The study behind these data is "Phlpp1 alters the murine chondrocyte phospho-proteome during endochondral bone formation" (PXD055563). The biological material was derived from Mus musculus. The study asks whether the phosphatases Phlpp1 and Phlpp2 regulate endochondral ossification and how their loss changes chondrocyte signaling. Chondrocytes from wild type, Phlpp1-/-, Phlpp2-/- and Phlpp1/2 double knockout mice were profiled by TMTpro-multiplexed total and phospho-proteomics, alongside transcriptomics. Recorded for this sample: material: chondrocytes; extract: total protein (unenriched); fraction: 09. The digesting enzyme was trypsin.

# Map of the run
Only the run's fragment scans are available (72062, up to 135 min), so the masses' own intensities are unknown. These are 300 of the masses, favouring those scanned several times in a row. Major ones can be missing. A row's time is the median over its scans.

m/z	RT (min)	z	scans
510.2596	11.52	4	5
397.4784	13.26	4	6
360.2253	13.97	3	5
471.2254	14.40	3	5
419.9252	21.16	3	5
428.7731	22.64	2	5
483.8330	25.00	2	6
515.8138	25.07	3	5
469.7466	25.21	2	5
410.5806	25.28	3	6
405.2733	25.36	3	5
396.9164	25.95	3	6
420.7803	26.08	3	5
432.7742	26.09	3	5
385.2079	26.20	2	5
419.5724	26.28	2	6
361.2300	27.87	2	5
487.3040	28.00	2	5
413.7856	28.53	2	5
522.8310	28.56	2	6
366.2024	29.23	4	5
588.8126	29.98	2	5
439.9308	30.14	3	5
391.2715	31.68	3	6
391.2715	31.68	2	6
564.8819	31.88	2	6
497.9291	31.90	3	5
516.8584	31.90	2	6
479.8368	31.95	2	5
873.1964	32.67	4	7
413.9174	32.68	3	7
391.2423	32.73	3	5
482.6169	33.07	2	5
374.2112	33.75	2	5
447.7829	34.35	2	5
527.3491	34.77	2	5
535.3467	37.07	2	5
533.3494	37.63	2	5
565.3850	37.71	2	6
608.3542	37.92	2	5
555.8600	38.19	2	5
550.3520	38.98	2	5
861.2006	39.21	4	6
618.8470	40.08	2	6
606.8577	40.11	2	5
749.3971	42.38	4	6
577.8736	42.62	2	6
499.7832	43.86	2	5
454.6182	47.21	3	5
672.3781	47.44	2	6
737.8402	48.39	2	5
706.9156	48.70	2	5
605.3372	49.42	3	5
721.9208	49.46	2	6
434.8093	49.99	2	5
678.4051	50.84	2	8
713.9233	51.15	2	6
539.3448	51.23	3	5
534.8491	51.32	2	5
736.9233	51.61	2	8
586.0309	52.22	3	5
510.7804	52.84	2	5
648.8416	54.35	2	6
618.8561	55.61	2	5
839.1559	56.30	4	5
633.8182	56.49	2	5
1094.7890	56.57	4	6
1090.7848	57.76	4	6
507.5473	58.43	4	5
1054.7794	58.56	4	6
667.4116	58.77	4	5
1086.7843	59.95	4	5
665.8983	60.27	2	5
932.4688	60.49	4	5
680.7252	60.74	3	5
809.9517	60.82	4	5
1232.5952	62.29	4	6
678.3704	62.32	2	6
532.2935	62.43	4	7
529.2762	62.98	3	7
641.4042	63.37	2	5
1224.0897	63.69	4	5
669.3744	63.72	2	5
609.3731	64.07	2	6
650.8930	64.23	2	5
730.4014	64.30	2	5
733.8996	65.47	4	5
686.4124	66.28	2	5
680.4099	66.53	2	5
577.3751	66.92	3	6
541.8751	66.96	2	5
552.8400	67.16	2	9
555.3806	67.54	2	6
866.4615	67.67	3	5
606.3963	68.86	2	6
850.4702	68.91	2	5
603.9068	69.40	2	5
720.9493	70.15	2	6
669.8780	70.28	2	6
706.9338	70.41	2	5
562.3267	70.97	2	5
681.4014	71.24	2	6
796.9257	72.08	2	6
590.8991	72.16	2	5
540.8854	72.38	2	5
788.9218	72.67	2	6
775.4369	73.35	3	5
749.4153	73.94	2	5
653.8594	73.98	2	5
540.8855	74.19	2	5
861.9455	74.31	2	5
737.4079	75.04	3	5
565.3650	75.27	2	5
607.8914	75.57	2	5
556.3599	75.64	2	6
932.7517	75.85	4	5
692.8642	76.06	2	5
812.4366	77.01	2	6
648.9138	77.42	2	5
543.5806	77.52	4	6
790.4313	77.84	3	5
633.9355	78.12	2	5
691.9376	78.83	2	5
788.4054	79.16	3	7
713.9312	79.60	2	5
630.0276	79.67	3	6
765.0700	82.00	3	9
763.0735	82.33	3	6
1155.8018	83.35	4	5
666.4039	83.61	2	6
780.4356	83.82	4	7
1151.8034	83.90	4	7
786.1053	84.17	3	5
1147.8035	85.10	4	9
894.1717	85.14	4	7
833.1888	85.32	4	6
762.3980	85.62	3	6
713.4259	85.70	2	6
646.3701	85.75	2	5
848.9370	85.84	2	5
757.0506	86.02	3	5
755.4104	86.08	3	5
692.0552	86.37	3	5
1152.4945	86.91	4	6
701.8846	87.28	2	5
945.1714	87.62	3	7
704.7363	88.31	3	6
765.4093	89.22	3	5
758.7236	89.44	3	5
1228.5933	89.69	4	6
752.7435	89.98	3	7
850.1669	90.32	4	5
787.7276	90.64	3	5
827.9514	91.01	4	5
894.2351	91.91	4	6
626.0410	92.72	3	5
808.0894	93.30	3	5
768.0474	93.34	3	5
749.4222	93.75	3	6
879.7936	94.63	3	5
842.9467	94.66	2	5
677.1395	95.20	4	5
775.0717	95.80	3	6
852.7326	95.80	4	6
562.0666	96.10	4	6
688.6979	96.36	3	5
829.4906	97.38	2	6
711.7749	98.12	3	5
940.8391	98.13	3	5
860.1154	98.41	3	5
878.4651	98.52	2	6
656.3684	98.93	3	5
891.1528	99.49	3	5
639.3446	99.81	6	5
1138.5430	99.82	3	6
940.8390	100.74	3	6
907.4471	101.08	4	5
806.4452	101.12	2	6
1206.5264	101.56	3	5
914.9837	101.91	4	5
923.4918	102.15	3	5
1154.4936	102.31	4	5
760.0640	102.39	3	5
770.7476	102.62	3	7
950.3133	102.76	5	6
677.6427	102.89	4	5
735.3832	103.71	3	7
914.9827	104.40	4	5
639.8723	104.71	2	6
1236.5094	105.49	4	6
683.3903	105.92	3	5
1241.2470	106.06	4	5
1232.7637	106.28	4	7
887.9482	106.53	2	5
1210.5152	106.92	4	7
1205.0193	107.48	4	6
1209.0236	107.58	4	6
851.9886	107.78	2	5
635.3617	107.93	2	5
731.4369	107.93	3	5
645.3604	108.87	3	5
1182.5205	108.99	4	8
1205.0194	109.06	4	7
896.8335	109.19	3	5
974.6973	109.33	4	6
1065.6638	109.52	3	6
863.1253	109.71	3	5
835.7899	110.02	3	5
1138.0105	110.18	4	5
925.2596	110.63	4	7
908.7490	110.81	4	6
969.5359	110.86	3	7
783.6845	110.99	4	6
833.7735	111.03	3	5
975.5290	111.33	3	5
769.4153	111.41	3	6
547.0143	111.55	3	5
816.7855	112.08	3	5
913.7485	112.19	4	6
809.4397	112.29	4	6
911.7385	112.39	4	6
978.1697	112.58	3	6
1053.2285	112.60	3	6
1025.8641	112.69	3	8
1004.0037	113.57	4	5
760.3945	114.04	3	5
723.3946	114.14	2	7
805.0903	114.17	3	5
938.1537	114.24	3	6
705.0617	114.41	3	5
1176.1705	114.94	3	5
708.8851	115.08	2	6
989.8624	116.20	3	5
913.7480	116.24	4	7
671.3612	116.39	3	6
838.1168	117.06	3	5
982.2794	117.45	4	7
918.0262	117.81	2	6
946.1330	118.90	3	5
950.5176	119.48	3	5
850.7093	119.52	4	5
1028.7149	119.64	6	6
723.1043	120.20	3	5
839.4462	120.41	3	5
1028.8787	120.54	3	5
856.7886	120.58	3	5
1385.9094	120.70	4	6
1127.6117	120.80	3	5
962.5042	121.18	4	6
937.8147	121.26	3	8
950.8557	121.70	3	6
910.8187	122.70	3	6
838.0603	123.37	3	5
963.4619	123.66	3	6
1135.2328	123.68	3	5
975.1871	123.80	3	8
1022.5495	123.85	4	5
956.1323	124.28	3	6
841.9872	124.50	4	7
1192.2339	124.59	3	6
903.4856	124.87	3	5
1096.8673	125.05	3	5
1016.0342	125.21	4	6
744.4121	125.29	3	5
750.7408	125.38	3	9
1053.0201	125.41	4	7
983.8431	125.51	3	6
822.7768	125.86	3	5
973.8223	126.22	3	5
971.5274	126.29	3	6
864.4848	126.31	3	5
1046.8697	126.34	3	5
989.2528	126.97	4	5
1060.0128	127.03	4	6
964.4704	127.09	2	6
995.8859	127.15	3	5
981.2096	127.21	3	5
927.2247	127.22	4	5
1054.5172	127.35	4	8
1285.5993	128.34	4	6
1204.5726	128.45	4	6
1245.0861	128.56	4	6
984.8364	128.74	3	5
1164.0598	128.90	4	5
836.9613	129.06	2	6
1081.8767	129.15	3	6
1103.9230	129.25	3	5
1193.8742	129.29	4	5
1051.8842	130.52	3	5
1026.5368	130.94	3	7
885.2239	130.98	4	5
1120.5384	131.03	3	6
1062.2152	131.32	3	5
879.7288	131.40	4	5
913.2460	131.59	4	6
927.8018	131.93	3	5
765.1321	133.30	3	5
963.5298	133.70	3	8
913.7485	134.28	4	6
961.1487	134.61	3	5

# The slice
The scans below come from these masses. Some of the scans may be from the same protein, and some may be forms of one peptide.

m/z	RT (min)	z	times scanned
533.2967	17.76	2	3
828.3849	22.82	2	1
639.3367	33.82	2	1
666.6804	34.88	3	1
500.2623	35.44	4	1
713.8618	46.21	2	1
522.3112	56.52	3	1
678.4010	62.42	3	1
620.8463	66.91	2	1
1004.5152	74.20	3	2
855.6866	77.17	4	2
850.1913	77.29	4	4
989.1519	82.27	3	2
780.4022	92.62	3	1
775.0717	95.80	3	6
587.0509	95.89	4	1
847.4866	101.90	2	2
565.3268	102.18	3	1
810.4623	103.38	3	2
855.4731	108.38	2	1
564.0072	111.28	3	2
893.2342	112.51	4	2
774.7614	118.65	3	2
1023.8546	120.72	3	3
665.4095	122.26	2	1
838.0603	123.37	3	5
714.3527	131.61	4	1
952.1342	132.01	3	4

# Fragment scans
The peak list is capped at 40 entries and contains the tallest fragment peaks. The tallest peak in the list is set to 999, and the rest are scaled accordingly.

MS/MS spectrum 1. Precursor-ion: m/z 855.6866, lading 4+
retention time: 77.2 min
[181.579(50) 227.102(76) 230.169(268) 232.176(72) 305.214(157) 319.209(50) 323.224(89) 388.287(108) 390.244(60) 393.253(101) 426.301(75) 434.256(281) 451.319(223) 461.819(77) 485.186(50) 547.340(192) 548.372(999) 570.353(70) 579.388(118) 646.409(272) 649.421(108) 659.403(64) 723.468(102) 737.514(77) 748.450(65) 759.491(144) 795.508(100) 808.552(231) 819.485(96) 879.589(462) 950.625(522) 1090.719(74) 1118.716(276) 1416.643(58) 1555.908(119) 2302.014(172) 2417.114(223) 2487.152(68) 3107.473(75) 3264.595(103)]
What each peak is: y1 at 451.319, y2 at 548.372, y4 at 748.450, y5 at 819.485, y17 at 2302.014, b1 at 737.514, b2 at 808.552, b3 at 879.589, b4 at 950.625, b6 at 1118.716, b16 at 2417.114, y3-18 at 659.403, a6 at 1090.719, int(PE) at 227.102, int(PEEE) at 485.186, tag ion at 305.214
Best match: [TMTpro]-K[TMTpro]AAAPAPEEEMDEC[Carbamidomethyl]EQALAAEPK[TMTpro] and a sodium ion in place of a proton (+21.982 Da), position not fixed by the fragments
Probability correct: 0.40
Alternatives: none close
Source protein: Elongation factor 1-gamma (Eef1g, Q9D8N0), if the peptide is right

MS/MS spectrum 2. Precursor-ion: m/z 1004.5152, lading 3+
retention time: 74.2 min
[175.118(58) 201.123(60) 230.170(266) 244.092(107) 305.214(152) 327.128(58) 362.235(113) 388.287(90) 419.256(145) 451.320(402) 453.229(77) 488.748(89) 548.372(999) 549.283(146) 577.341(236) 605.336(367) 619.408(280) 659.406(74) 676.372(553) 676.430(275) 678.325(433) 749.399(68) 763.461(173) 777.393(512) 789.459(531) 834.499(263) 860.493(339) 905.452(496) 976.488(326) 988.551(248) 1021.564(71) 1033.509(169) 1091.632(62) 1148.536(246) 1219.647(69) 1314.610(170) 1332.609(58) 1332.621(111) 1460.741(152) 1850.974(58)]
What each peak is: y1 at 451.320, y3 at 619.408, y4 at 676.430, y5 at 763.461, y6 at 834.499, y9 at 1091.632, b2 at 549.283, b3 at 678.325, b4 at 777.393, b5 at 905.452, b6 at 976.488, b7 at 1033.509, b8 at 1148.536, y4-17 at 659.406, b10-18 at 1332.621, a4 at 749.399, int(TV) at 201.123, int(DQ) at 244.092, tag ion at 305.214
Best match: [TMTpro]-EDEVQAGDTTVEDQVGTVASGPAK[TMTpro]
Probability correct: 0.98
Alternatives: none close
Source protein: Leucine-rich repeat flightless-interacting protein 1 (Lrrfip1, Q3UZ39)

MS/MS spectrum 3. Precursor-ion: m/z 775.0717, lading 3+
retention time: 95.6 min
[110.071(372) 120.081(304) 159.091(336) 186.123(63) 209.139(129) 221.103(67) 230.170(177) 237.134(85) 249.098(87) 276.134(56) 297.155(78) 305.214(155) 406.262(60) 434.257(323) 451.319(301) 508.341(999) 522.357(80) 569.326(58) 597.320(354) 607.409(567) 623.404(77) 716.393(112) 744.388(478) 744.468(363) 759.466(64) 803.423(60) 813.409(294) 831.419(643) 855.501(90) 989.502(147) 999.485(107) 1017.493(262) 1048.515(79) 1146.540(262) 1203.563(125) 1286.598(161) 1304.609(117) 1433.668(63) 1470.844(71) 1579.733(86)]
What each peak is: y1 at 451.319, y2 at 508.341, y3 at 607.409, y4 at 744.468, b1 at 434.257, b2 at 597.320, b3 at 744.388, b4 at 831.419, b5 at 1017.493, b6 at 1146.540, b7 at 1203.563, b8 at 1304.609, b10 at 1579.733, y5-17 at 855.501, b4-18 at 813.409, b5-18 at 999.485, b8-18 at 1286.598, b9-18 at 1433.668, a1 at 406.262, a2 at 569.326, a3 at 716.393, a4 at 803.423, a5 at 989.502, int(HV-28) at 209.139, int(HV) at 237.134, int(FQ) at 276.134, imm. H at 110.071, imm. F at 120.081, imm. W at 159.091, tag ion at 305.214
Best match: [TMTpro]-EYFSWEGTFQHVGK[TMTpro]
Probability correct: 0.99
Alternatives: none close
Source protein: Elongation factor 1-gamma (Eef1g, Q9D8N0)

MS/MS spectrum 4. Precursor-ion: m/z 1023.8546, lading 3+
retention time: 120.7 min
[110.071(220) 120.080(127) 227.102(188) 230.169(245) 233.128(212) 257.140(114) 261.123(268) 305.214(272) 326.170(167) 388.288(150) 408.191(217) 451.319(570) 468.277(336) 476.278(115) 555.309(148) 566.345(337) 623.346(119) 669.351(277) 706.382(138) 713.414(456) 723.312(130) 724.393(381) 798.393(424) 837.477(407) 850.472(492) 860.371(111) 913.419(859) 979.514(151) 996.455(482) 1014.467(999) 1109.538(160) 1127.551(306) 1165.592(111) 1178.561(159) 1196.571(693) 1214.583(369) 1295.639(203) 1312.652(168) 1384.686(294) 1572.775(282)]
What each peak is: y1 at 451.319, y2 at 566.345, y3 at 713.414, y4 at 850.472, y5 at 979.514, y6 at 1165.592, y7 at 1312.652, y9 at 1572.775, b1 at 468.277, b2 at 555.309, b3 at 669.351, b4 at 798.393, b5 at 913.419, b6 at 1014.467, b7 at 1127.551, b8 at 1214.583, b10 at 1384.686, b6-18 at 996.455, b7-18 at 1109.538, b8-18 at 1196.571, b9-18 at 1295.639, int(PY-28) at 233.128, int(PY) at 261.123, int(PYF) at 408.191, int(PYFWE) at 723.312, int(PYFWEH) at 860.371, imm. H at 110.071, imm. F at 120.080, tag ion at 305.214
Best match: [TMTpro]-YSNEDTLSVALPYFWEHFDK[TMTpro]
Probability correct: 0.99
Alternatives: none close
Source protein: Elongation factor 1-gamma (Eef1g, Q9D8N0)

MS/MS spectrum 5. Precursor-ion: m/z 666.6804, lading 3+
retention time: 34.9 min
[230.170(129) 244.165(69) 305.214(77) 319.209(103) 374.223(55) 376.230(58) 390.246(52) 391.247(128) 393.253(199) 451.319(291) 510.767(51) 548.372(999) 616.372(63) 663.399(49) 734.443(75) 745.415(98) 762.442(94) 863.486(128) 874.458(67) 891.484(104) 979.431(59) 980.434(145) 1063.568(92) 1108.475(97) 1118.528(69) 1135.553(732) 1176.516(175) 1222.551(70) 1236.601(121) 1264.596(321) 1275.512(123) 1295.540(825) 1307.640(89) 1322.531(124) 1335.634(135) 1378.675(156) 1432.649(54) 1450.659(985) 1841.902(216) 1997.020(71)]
What each peak is: y1 at 451.319, y2 at 548.372, y3 at 663.399, y5 at 863.486, y8 at 1236.601, b4 at 762.442, b5 at 891.484, b6^2 at 510.767, b7 at 1135.553, b8 at 1264.596, b9 at 1335.634, b10 at 1450.659, b3-17 at 616.372, b4-17 at 745.415, b5-17 at 874.458, b7-17 at 1118.528, b10-18 at 1432.649, a4 at 734.443, a9 at 1307.640, tag ion at 305.214
Best match: [TMTpro]-RTAEEEDEADPK[TMTpro]
Probability correct: 0.99
Alternatives: none close
Source protein: Ptms protein (Ptms, Q66JR8)

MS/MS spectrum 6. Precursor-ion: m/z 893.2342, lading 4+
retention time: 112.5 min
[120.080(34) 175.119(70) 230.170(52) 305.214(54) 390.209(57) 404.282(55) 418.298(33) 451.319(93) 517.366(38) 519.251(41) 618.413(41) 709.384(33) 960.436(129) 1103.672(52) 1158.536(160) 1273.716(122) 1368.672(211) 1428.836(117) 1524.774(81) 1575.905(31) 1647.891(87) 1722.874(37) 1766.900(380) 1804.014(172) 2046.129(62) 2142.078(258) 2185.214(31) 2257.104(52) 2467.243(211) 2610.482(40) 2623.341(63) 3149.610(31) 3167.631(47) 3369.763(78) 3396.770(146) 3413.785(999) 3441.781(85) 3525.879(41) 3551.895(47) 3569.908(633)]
What each peak is: y1 at 175.119, y3 at 390.209, y4 at 519.251, y8 at 960.436, y10 at 1158.536, y12 at 1368.672, y13 at 1524.774, y15 at 1766.900, y18 at 2142.078, y19 at 2257.104, y21 at 2467.243, y22 at 2623.341, b1 at 404.282, b2 at 517.366, b3 at 618.413, b7 at 1103.672, b10 at 1428.836, b11 at 1575.905, b13 at 1804.014, b15 at 2046.129, b20 at 2610.482, y27-17 at 3149.610, b16-17 at 2185.214, precursor at 3569.908, imm. F at 120.080, tag ion at 305.214
Best match: [TMTpro]-VLTLSERPLDFLDLERPLPTPQSEEQSR
Probability correct: 0.99
Alternatives: none close
Source protein: Isoform 2 of Mitochondrial fission factor (Mff, Q6PCP5-2)

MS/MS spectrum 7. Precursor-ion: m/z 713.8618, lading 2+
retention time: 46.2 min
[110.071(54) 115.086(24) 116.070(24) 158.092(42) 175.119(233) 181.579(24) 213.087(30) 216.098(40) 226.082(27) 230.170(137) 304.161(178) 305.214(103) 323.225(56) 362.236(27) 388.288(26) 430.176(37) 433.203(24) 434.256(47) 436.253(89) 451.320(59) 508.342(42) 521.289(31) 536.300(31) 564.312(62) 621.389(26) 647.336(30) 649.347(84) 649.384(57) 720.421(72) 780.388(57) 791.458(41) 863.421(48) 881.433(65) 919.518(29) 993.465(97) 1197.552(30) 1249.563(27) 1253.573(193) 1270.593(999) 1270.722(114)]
What each peak is: y1 at 175.119, y2 at 304.161, y3 at 433.203, y5 at 647.336, y8 at 993.465, b1 at 434.256, b2 at 521.289, b3 at 649.347, b4 at 780.388, b5 at 881.433, y1-17 at 158.092, b5-18 at 863.421, tag ion at 305.214
Best match: [TMTpro]-ESQMTIEER
Probability correct: 0.99
Alternatives: none close
Source protein: Supervillin (Svil, Q8K4L3)

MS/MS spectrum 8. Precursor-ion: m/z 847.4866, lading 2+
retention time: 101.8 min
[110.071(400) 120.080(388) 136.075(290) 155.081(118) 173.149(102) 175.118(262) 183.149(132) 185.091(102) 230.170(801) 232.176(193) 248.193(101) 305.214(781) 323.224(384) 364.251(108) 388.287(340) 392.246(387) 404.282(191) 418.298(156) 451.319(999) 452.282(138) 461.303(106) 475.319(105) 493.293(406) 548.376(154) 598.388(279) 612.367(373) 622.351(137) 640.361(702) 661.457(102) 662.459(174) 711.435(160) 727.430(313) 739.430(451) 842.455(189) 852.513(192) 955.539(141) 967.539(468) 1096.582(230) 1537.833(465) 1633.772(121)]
What each peak is: y1 at 451.319, y2 at 598.388, y3 at 727.430, y4 at 842.455, y5 at 955.539, b1 at 392.246, b2 at 493.293, b3 at 640.361, b4 at 739.430, b5 at 852.513, b6 at 967.539, b7 at 1096.582, b3-18 at 622.351, a1 at 364.251, a3 at 612.367, a4 at 711.435, imm. F at 120.080, tag ion at 305.214
Best match: [TMTpro]-STFVLDEFK[TMTpro]
Probability correct: 0.99
Alternatives: none close
Source protein: Elongation factor 1-gamma (Eef1g, Q9D8N0)

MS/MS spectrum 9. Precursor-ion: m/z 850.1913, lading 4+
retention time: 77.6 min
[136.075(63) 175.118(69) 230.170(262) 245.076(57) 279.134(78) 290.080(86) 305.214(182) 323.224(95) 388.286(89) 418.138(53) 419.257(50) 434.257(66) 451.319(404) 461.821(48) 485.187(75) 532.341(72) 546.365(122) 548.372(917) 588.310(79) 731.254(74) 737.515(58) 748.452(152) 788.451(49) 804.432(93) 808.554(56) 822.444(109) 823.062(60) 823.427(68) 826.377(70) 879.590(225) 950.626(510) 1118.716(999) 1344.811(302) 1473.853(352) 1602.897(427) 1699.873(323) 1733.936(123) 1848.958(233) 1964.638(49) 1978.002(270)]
What each peak is: y1 at 451.319, y2 at 548.372, y4 at 748.452, b1 at 737.515, b2 at 808.554, b3 at 879.590, b4 at 950.626, b6 at 1118.716, b8 at 1344.811, b9 at 1473.853, b10 at 1602.897, b11 at 1733.936, b12 at 1848.958, b13 at 1978.002, int(DE) at 245.076, int(EC[Carbamidomethyl]) at 290.080, int(C[Carbamidomethyl]EQ) at 418.138, int(PEEE) at 485.187, int(PEEEMD) at 731.254, tag ion at 305.214
Best match: [TMTpro]-K[TMTpro]AAAPAPEEEMDEC[Carbamidomethyl]EQALAAEPK[TMTpro]
Probability correct: 0.99
Alternatives: none close
Source protein: Elongation factor 1-gamma (Eef1g, Q9D8N0)

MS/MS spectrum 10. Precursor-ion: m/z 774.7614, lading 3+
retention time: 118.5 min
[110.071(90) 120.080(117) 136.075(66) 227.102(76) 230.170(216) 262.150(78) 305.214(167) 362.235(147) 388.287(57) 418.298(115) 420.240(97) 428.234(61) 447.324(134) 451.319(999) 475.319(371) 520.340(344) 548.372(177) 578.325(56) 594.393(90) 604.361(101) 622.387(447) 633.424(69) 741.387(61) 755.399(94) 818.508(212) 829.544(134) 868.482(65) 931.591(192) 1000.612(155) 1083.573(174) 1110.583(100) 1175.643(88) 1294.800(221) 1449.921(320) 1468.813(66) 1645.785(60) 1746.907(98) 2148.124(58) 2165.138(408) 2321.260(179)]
What each peak is: y1 at 451.319, y10 at 1468.813, b1 at 420.240, b12 at 1645.785, imm. F at 120.080, tag ion at 305.214
Best match: [TMTpro]-DVTFSPATIEEELIK[TMTpro] + a sodium ion in place of a proton (+21.982 Da) (site open)
Probability correct: 0.40
Alternatives: none close
Source protein: Mesencephalic astrocyte-derived neurotrophic factor (Manf, Q9CXI5), if the peptide is right

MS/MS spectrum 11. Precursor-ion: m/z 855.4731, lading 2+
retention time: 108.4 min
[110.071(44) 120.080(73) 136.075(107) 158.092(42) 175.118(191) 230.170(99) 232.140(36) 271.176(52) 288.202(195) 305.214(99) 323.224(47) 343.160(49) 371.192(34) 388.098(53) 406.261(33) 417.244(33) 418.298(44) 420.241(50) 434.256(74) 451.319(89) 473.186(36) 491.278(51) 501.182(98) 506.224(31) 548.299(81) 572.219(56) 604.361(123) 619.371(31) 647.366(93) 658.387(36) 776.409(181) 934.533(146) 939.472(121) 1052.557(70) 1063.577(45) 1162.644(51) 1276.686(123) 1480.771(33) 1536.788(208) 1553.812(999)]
What each peak is: y1 at 175.118, y2 at 288.202, y3 at 417.244, y5 at 658.387, y7 at 934.533, y8 at 1063.577, y9 at 1162.644, y10 at 1276.686, b1 at 434.256, b2 at 548.299, b3 at 647.366, b4 at 776.409, b5 at 939.472, b6 at 1052.557, y1-17 at 158.092, y2-17 at 271.176, a1 at 406.261, a3 at 619.371, int(NVE) at 343.160, int(IQE) at 371.192, int(NVEY) at 506.224, imm. Y at 136.075, tag ion at 305.214
Best match: [TMTpro]-ENVEYLIQELR
Probability correct: 0.99
Alternatives: none close
Source protein: Vacuolar protein sorting-associated protein 45 (Vps45, P97390)

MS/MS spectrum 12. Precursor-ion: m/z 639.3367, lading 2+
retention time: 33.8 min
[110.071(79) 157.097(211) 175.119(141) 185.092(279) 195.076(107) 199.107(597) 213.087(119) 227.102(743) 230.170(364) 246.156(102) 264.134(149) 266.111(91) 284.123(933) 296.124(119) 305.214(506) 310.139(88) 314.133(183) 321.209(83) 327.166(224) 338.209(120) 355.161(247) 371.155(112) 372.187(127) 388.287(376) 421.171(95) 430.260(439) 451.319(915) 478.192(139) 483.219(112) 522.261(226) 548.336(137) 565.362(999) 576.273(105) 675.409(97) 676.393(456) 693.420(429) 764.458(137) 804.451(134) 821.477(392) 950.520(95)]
What each peak is: y1 at 451.319, y2 at 565.362, y3 at 693.420, y4 at 764.458, y5 at 821.477, y6 at 950.520, y2-17 at 548.336, y3-18 at 675.409, y3-17 at 676.393, y5-17 at 804.451, b2-18 at 213.087, b3-18 at 310.139, int(PEG-18) at 266.111, int(PEG) at 284.123, int(SPE-18) at 296.124, int(SPE) at 314.133, int(PEGA) at 355.161, int(SPEG) at 371.155, int(PEGAQ) at 483.219, tag ion at 305.214
Best match: [Acetyl]-TSPEGAQNK[TMTpro]
Probability correct: 0.99
Alternatives: none close
Source protein: Leucine-rich repeat flightless-interacting protein 1 (Lrrfip1, Q3UZ39)

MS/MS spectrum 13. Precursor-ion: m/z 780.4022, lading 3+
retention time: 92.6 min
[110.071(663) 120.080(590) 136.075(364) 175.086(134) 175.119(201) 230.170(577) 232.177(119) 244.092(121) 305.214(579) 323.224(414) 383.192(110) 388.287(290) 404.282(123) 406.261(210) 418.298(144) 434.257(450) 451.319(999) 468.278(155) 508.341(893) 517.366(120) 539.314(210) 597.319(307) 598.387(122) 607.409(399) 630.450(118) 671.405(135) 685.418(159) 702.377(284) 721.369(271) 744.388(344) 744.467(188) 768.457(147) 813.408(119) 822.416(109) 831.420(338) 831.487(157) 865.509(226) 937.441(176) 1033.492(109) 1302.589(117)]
Compared with scan 3, the neutral mass is about 15.99 Da heavier. Recurring here: that scan's b1, b2, b3, b4, y1, y2, y3 and y4. Shifted by that mass: scan 3's b5 to 1033.492.
What each peak is: y1 at 451.319, y2 at 508.341, y3 at 607.409, y4 at 744.467, b1 at 434.257, b2 at 597.319, b3 at 744.388, b4 at 831.420, b5 at 1033.492, b4-18 at 813.408, b8-18 at 1302.589, a1 at 406.261, imm. H at 110.071, imm. F at 120.080, imm. Y at 136.075, tag ion at 305.214
Best match: [TMTpro]-EYFSW[Oxidation]EGTFQHVGK[TMTpro]
Probability correct: 0.90
Alternatives: none close
Source protein: Elongation factor 1-gamma (Eef1g, Q9D8N0)

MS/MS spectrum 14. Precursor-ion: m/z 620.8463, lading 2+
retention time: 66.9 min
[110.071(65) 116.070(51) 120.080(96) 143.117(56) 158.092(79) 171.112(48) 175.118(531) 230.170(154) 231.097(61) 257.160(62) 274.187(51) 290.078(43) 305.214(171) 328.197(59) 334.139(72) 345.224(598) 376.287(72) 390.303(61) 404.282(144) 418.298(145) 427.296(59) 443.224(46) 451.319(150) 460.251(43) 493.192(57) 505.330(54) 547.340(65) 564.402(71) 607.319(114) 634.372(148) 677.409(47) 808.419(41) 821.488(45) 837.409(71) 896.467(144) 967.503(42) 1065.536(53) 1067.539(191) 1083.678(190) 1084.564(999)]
What each peak is: y1 at 175.118, y2 at 274.187, y3 at 345.224, y4 at 460.251, y5 at 607.319, y7 at 837.409, b1 at 404.282, b2 at 505.330, b3 at 634.372, b5 at 896.467, b6 at 967.503, y1-17 at 158.092, y2-17 at 257.160, y3-17 at 328.197, y4-17 at 443.224, a1 at 376.287, int(AV-28) at 143.117, int(AV) at 171.112, int(TE) at 231.097, int(FDA) at 334.139, int(TEFD) at 493.192, imm. F at 120.080, tag ion at 305.214
Best match: [TMTpro]-VTEFDAVR
Probability correct: 0.99
Alternatives: none close
Source protein: Vacuolar protein sorting-associated protein 45 (Vps45, P97390)

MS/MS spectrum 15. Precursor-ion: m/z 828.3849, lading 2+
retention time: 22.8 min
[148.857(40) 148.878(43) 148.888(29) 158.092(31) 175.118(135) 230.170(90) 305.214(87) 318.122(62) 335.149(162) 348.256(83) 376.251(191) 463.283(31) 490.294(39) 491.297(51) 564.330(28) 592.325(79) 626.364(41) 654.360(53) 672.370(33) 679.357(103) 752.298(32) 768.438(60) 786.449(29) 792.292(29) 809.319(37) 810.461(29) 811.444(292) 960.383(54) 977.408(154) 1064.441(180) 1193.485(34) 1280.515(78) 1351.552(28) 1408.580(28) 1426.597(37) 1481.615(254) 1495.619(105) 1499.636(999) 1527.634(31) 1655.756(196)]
What each peak is: y1 at 175.118, y2 at 335.149, y7 at 752.298, y8 at 809.319, y10 at 977.408, y11 at 1064.441, y12 at 1193.485, y13 at 1280.515, b1 at 376.251, b2 at 463.283, b3 at 592.325, b4 at 679.357, y1-17 at 158.092, y2-17 at 318.122, y8-17 at 792.292, y10-17 at 960.383, a1 at 348.256, a3 at 564.330, precursor at 1655.756, tag ion at 305.214
Best match: [TMTpro]-ASESPAGGGSSEC[Carbamidomethyl]R
Probability correct: 0.99
Alternatives: none close
Source protein: Nuclear pore complex protein Nup50 (Nup50, Q9JIH2)

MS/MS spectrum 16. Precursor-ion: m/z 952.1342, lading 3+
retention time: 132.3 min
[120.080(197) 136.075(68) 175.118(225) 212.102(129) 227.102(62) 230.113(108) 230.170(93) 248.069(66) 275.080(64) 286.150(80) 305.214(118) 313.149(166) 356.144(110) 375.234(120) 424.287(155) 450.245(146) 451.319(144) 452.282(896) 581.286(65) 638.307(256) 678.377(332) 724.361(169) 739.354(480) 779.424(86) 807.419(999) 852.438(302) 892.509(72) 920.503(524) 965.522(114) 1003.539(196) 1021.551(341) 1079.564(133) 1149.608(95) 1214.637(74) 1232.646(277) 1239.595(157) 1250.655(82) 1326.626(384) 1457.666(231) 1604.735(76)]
What each peak is: y1 at 175.118, y3 at 450.245, y4 at 581.286, y5 at 638.307, y6 at 739.354, y7 at 852.438, y8 at 965.522, y9 at 1079.564, y10 at 1239.595, y11 at 1326.626, y12 at 1457.666, y13 at 1604.735, b1 at 452.282, b3 at 678.377, b4 at 807.419, b5 at 920.503, b6 at 1021.551, b7 at 1149.608, b8 at 1250.655, y2-17 at 286.150, b6-18 at 1003.539, b8-18 at 1232.646, a1 at 424.287, a4 at 779.424, a5 at 892.509, int(TQ-18) at 212.102, int(PE) at 227.102, int(TQ) at 230.113, int(SC[Carbamidomethyl]) at 248.069, int(C[Carbamidomethyl]N) at 275.080, int(PEE) at 356.144, imm. F at 120.080, tag ion at 305.214
Best match: [TMTpro]-FPEELTQTFMSC[Carbamidomethyl]NLITGMFQR
Probability correct: 0.99
Alternatives: none close
Source protein: Elongation factor 1-gamma (Eef1g, Q9D8N0)

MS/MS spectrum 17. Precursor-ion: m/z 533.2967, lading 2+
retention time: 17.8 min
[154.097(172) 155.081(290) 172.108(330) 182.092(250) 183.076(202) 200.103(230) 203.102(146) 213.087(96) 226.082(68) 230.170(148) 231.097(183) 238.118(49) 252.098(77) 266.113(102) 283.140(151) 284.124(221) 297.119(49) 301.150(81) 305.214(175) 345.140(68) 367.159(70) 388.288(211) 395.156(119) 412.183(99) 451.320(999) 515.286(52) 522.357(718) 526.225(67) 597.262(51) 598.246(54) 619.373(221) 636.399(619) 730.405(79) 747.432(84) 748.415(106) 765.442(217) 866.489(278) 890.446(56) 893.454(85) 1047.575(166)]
What each peak is: y1 at 451.320, y2 at 522.357, y3 at 636.399, y4 at 765.442, y5 at 866.489, b2 at 200.103, b3 at 301.150, y3-17 at 619.373, y4-18 at 747.432, y4-17 at 748.415, b2-18 at 182.092, b2-17 at 183.076, b3-18 at 283.140, b3-17 at 284.124, b4-18 at 412.183, b5-18 at 526.225, b6-18 at 597.262, b6-17 at 598.246, a2 at 172.108, int(TE-28) at 203.102, int(TE-18) at 213.087, int(TE) at 231.097, int(TEN) at 345.140, tag ion at 305.214
Best match: QATENAK[TMTpro]
Probability correct: 0.99
Alternatives: none close
Source protein: Elongation factor 1-gamma (Eef1g, Q9D8N0)

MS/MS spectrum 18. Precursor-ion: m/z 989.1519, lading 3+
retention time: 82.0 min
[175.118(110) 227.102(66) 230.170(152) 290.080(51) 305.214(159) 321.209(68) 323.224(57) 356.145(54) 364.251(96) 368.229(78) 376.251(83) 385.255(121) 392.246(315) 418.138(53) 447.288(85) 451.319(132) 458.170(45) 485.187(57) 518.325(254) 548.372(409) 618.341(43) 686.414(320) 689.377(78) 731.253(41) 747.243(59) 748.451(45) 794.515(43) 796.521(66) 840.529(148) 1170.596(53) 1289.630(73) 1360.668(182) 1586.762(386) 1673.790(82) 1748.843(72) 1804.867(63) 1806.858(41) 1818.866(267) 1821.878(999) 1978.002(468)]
Against scan 9, the neutral mass is about 432.30 Da lighter. Recurring here: scan 9's y1, y2 and y4. Moved by the same mass: scan 9's b2 to 376.251 (b1 here), b3 to 447.288 (b2 here), b4 to 518.325 (b3 here), b6 to 686.414 (b5 here), b10 to 1170.596 (b9 here).
What each peak is: y1 at 451.319, y2 at 548.372, y4 at 748.451, b1 at 376.251, b2 at 447.288, b3 at 518.325, b5 at 686.414, b9 at 1170.596, int(PEE) at 356.145, int(C[Carbamidomethyl]EQ) at 418.138, int(PEEE) at 485.187, int(PEEEMD) at 731.253, tag ion at 305.214
Best match: [TMTpro]-AAAPAPEEEMDEC[Carbamidomethyl]EQALAAEPK[TMTpro]
Probability correct: 0.90
Alternatives: none close
Source protein: Elongation factor 1-gamma (Eef1g, Q9D8N0)

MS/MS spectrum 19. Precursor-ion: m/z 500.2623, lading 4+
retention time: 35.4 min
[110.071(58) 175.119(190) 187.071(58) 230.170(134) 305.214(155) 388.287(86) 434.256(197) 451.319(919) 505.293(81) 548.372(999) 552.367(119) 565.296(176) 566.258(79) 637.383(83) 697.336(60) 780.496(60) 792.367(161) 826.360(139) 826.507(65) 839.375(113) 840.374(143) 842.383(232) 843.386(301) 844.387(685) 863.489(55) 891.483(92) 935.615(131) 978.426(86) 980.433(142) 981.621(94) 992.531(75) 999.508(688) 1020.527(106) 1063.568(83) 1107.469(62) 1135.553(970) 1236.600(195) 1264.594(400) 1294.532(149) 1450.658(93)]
Same neutral mass as scan 5, in a different charge state. Shared peaks include that scan's b5, b7, b8, b10, y1, y2 and y8.
What each peak is: y1 at 451.319, y2 at 548.372, y8 at 1236.600, b5 at 891.483, b6 at 1020.527, b7 at 1135.553, b8 at 1264.594, b10 at 1450.658, a5 at 863.489, a6 at 992.531, int(AD) at 187.071, tag ion at 305.214
Best match: [TMTpro]-RTAEEEDEADPK[TMTpro]
Probability correct: 0.99
Alternatives: none close
Source protein: Ptms protein (Ptms, Q66JR8)

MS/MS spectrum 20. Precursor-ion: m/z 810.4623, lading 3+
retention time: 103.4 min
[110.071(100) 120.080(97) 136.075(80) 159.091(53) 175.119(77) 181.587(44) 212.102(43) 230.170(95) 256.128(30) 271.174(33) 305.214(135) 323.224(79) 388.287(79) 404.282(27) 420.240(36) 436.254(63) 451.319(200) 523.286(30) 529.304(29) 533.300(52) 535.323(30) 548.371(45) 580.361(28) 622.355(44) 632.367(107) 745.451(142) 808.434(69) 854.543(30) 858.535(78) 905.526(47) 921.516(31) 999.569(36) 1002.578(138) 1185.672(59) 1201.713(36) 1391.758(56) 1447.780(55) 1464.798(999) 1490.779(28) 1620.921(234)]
What each peak is: y1 at 451.319, y2 at 580.361, y5 at 905.526, y6 at 1002.578, b2 at 533.300, b3 at 632.367, b4 at 745.451, b5 at 858.535, tag ion at 305.214
Best match: [TMTpro]-NNVLIVC[Carbamidomethyl]VPNPPLDEK[TMTpro]
Probability correct: 0.99
Alternatives: none close
Source protein: Nuclear pore complex protein Nup50 (Nup50, Q9JIH2)

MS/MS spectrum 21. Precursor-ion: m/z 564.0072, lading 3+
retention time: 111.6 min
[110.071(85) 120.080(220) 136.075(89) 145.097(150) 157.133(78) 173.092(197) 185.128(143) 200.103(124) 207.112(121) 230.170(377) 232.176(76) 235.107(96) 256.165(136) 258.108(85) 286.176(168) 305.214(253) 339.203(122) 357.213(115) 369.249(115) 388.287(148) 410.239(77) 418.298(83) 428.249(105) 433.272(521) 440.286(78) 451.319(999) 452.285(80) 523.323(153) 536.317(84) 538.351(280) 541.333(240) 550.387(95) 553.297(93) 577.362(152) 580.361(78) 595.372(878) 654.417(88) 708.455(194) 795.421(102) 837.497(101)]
What each peak is: y1 at 451.319, y2 at 538.351, y3 at 595.372, y4 at 708.455, y5 at 837.497, b2 at 173.092, b3 at 286.176, b4 at 357.213, b6 at 541.333, b7 at 654.417, y3-18 at 577.362, b4-18 at 339.203, b5-18 at 452.285, b6-18 at 523.323, a2 at 145.097, int(AL-28) at 157.133, int(AL) at 185.128, int(AQ) at 200.103, int(ALA) at 256.165, int(QE) at 258.108, int(ALAL) at 369.249, tag ion at 305.214
Best match: TALALAIAQELGSK[TMTpro]
Probability correct: 0.99
Alternatives: none close
Source protein: RuvB-like 1 (Ruvbl1, P60122)

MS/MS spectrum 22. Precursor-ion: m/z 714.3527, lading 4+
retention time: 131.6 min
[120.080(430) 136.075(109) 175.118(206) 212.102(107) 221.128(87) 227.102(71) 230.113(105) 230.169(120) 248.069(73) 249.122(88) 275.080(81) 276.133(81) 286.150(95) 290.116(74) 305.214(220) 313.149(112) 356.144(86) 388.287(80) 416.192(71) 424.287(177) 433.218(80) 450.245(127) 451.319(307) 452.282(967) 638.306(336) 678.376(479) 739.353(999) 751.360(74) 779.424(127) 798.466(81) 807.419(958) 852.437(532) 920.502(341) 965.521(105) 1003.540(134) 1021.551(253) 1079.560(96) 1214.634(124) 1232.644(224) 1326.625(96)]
The same neutral mass as scan 16, at another charge. Shared peaks include scan 16's y1, y3, y5, y6, y7, y8, y9 and y11.
What each peak is: y1 at 175.118, y3 at 450.245, y5 at 638.306, y6 at 739.353, y7 at 852.437, y8 at 965.521, y9 at 1079.560, y11 at 1326.625, b1 at 452.282, b3 at 678.376, b4 at 807.419, b5 at 920.502, b6 at 1021.551, y2-17 at 286.150, y3-17 at 433.218, b6-18 at 1003.540, b8-18 at 1232.644, a1 at 424.287, a4 at 779.424, int(TQ-18) at 212.102, int(TF-28) at 221.128, int(PE) at 227.102, int(TQ) at 230.113, int(SC[Carbamidomethyl]) at 248.069, int(TF) at 249.122, int(C[Carbamidomethyl]N) at 275.080, int(FQ) at 276.133, int(TGM) at 290.116, int(PEE) at 356.144, imm. F at 120.080, tag ion at 305.214
Best match: [TMTpro]-FPEELTQTFMSC[Carbamidomethyl]NLITGMFQR
Probability correct: 0.99
Alternatives: none close
Source protein: Elongation factor 1-gamma (Eef1g, Q9D8N0)

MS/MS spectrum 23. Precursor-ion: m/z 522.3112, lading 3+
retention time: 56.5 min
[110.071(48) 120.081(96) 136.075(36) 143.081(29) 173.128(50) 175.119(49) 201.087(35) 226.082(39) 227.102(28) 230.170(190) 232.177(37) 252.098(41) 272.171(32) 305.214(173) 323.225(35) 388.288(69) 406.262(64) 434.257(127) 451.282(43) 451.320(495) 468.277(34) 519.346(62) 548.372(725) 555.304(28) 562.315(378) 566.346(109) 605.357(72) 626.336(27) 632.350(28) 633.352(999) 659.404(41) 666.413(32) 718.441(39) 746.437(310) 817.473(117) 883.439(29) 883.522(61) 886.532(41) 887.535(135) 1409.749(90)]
What each peak is: y1 at 451.320, y2 at 548.372, b1 at 434.257, b2 at 562.315, b3 at 633.352, b4 at 746.437, b5 at 817.473, y3-18 at 659.404, a1 at 406.262, a3 at 605.357, a4 at 718.441, int(AA) at 143.081, int(AE) at 201.087, int(EP) at 227.102, tag ion at 305.214
Best match: [TMTpro]-EQALAAEPK[TMTpro]
Probability correct: 0.99
Alternatives: none close
Source protein: Elongation factor 1-gamma (Eef1g, Q9D8N0)

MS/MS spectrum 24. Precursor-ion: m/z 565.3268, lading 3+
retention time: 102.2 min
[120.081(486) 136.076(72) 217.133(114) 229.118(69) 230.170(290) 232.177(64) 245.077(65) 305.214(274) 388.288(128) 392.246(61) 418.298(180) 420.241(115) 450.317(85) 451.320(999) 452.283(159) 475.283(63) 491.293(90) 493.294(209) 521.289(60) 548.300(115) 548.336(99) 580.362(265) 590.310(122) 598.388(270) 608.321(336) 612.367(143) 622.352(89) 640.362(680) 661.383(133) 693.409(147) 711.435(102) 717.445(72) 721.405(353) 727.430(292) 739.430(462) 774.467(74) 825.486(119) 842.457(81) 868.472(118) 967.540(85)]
The same neutral mass as scan 8, at another charge and at about the same time. Recurring here: that scan's b2, b3, b4, b6, y1, y2, y3 and y4.
What each peak is: y1 at 451.320, y2 at 598.388, y3 at 727.430, y4 at 842.457, b1 at 392.246, b2 at 493.294, b3 at 640.362, b4 at 739.430, b6 at 967.540, b2-18 at 475.283, b3-18 at 622.352, a3 at 612.367, a4 at 711.435, int(LD) at 229.118, int(DE) at 245.077, imm. F at 120.081, tag ion at 305.214
Best match: [TMTpro]-STFVLDEFK[TMTpro]
Probability correct: 0.99
Alternatives: none close
Source protein: Elongation factor 1-gamma (Eef1g, Q9D8N0)

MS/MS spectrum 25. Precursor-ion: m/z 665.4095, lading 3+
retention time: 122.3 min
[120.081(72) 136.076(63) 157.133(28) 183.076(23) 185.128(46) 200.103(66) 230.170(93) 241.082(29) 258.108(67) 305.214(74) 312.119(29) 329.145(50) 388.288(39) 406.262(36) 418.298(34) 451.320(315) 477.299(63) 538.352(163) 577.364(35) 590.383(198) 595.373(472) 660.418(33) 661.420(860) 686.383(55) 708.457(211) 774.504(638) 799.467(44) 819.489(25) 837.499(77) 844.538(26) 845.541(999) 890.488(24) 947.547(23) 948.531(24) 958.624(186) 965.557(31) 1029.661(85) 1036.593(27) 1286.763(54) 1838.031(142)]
Against scan 21, the neutral mass is about 304.21 Da heavier. Recurring here: scan 21's y1, y2, y3, y4 and y5. Moved by the same mass: scan 21's b2 to 477.299, b3 to 590.383, b4 to 661.420, b6 to 845.541, b7 to 958.624.
What each peak is: y1 at 451.320, y2 at 538.352, y3 at 595.373, y4 at 708.457, y5 at 837.499, y6 at 965.557, y7 at 1036.593, b1 at 406.262, b2 at 477.299, b3 at 590.383, b4 at 661.420, b5 at 774.504, b6 at 845.541, b7 at 958.624, b8 at 1029.661, b10 at 1286.763, y3-18 at 577.364, y5-18 at 819.489, y6-18 at 947.547, y6-17 at 948.531, int(AL-28) at 157.133, int(AL) at 185.128, int(AQ) at 200.103, int(QE) at 258.108, int(AQE) at 329.145, tag ion at 305.214
Best match: [TMTpro]-TALALAIAQELGSK[TMTpro]
Probability correct: 0.99
Alternatives: none close
Source protein: RuvB-like 1 (Ruvbl1, P60122)

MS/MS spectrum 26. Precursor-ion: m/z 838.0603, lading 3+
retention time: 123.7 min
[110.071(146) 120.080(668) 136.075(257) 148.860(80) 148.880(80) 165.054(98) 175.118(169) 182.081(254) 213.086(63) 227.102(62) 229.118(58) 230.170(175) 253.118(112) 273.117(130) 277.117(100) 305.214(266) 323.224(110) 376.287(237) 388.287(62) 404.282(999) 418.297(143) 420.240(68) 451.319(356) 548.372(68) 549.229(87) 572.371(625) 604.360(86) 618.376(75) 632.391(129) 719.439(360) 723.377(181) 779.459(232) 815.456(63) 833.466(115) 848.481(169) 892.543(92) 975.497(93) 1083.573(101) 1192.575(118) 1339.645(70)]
What each peak is: y1 at 182.081, y2 at 253.118, b1 at 404.282, b3 at 572.371, b4 at 719.439, b5 at 848.481, b9 at 1192.575, b10 at 1339.645, a1 at 376.287, int(SNA) at 273.117, int(FE) at 277.117, imm. F at 120.080, imm. Y at 136.075, tag ion at 305.214
Best match: [TMTpro]-VPAFEGDDGFC[Carbamidomethyl]VFESNAIAY
Probability correct: 0.90
Alternatives: none close
Source protein: Elongation factor 1-gamma (Eef1g, Q9D8N0)

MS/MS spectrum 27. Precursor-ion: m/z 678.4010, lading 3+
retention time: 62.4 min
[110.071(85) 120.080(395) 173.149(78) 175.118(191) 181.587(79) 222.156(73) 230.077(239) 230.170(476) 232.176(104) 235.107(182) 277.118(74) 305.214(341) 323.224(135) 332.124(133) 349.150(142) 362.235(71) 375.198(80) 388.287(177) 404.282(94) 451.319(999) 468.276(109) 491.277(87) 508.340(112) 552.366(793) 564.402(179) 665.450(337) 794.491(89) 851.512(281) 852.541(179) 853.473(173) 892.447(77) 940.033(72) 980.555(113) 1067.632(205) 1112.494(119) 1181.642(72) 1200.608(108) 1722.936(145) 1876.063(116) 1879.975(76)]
What each peak is: y1 at 451.319, y2 at 564.402, y4 at 853.473, y7 at 1181.642, b2 at 852.541, b4 at 1067.632, tag ion at 305.214
Best match: [TMTpro]-K[TMTpro]DSQIC[Carbamidomethyl]ELK[TMTpro]
Probability correct: 0.99
Alternatives: none close
Source protein: Mesencephalic astrocyte-derived neurotrophic factor (Manf, Q9CXI5)

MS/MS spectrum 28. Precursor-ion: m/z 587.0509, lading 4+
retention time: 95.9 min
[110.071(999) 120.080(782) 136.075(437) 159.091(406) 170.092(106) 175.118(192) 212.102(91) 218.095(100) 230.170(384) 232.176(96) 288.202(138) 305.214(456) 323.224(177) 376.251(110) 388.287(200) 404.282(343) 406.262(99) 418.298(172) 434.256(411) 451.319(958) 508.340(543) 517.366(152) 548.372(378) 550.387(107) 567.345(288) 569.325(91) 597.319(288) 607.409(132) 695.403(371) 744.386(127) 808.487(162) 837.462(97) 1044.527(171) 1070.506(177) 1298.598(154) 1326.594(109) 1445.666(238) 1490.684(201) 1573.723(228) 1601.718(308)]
Against scan 3, the neutral mass is about 21.98 Da heavier. Shared peaks include scan 3's b1, b2, b3, y1, y2 and y3. Moved by the same mass: scan 3's b8 to 1326.594, b10 to 1601.718.
What each peak is: y1 at 451.319, y2 at 508.340, y3 at 607.409, b1 at 434.256, b2 at 597.319, b3 at 744.386, b8 at 1326.594, b10 at 1601.718, a1 at 406.262, a2 at 569.325, a8 at 1298.598, a10 at 1573.723, imm. H at 110.071, imm. F at 120.080, imm. Y at 136.075, imm. W at 159.091, tag ion at 305.214
Best match: [TMTpro]-EYFSWEGTFQHVGK[TMTpro] with a sodium ion in place of a proton (+21.982 Da); the site is not settled
Probability correct: 0.90
Alternatives: none close
Source protein: Elongation factor 1-gamma (Eef1g, Q9D8N0)

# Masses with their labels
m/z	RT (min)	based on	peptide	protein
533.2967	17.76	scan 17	QATENAK[TMTpro]	Eef1g
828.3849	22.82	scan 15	[TMTpro]-ASESPAGGGSSEC[Carbamidomethyl]R	Nup50
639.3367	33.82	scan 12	[Acetyl]-TSPEGAQNK[TMTpro]	Lrrfip1
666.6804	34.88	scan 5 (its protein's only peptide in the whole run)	[TMTpro]-RTAEEEDEADPK[TMTpro]	Ptms (rests on one peptide)
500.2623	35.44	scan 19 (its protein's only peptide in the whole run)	[TMTpro]-RTAEEEDEADPK[TMTpro]	Ptms (rests on one peptide)
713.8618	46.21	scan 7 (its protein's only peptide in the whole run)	[TMTpro]-ESQMTIEER	Svil (rests on one peptide)
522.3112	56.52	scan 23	[TMTpro]-EQALAAEPK[TMTpro]	Eef1g
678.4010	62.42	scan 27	[TMTpro]-K[TMTpro]DSQIC[Carbamidomethyl]ELK[TMTpro]	Manf
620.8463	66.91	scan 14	[TMTpro]-VTEFDAVR	Vps45
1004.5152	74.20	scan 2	[TMTpro]-EDEVQAGDTTVEDQVGTVASGPAK[TMTpro]	Lrrfip1
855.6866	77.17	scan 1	[TMTpro]-K[TMTpro]AAAPAPEEEMDEC[Carbamidomethyl]EQALAAEPK[TMTpro] and a sodium ion in place of a proton (+21.982 Da), position not fixed by the fragments (only a guess)	Eef1g, if the peptide is right
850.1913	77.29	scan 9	[TMTpro]-K[TMTpro]AAAPAPEEEMDEC[Carbamidomethyl]EQALAAEPK[TMTpro]	Eef1g
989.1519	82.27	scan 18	[TMTpro]-AAAPAPEEEMDEC[Carbamidomethyl]EQALAAEPK[TMTpro]	Eef1g
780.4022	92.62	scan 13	[TMTpro]-EYFSW[Oxidation]EGTFQHVGK[TMTpro]	Eef1g
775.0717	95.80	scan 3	[TMTpro]-EYFSWEGTFQHVGK[TMTpro]	Eef1g
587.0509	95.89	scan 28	[TMTpro]-EYFSWEGTFQHVGK[TMTpro], carrying a sodium ion in place of a proton (+21.982 Da) at an undetermined site	Eef1g
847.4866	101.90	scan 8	[TMTpro]-STFVLDEFK[TMTpro]	Eef1g
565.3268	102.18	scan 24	[TMTpro]-STFVLDEFK[TMTpro]	Eef1g
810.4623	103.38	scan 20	[TMTpro]-NNVLIVC[Carbamidomethyl]VPNPPLDEK[TMTpro]	Nup50
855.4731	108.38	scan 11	[TMTpro]-ENVEYLIQELR	Vps45
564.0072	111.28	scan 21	TALALAIAQELGSK[TMTpro]	Ruvbl1
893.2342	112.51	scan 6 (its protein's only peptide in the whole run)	[TMTpro]-VLTLSERPLDFLDLERPLPTPQSEEQSR	Mff (rests on one peptide)
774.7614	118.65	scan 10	[TMTpro]-DVTFSPATIEEELIK[TMTpro] with a sodium ion in place of a proton (+21.982 Da); the site is not settled (only a guess)	Manf, if the peptide is right
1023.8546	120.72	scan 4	[TMTpro]-YSNEDTLSVALPYFWEHFDK[TMTpro]	Eef1g
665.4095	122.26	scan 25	[TMTpro]-TALALAIAQELGSK[TMTpro]	Ruvbl1
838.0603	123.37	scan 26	[TMTpro]-VPAFEGDDGFC[Carbamidomethyl]VFESNAIAY	Eef1g
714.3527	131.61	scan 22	[TMTpro]-FPEELTQTFMSC[Carbamidomethyl]NLITGMFQR	Eef1g
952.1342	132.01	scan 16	[TMTpro]-FPEELTQTFMSC[Carbamidomethyl]NLITGMFQR	Eef1g

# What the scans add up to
- Scans 2 and 12: 2 peptides of Leucine-rich repeat flightless-interacting protein 1 (Lrrfip1, Q3UZ39). These scans cover residues 2-10 and 409-432 of its 729 residues.
- Scans 3, 4, 8, 9, 13, 16, 17, 18, 22, 23, 24, 26 and 28: 9 peptides of Elongation factor 1-gamma (Eef1g, Q9D8N0). These scans cover residues 58-77, 126-132, 253-275, 286-294, 297-316, 328-348 and 415-428 of its 437 residues. Scan 1 may belong here too.
- Scans 11 and 14: 2 peptides of Vacuolar protein sorting-associated protein 45 (Vps45, P97390). These scans cover residues 77-87 and 379-386 of its 570 residues.
- Scans 15 and 20: 2 peptides of Nuclear pore complex protein Nup50 (Nup50, Q9JIH2). These scans cover residues 319-332 and 420-435 of its 466 residues.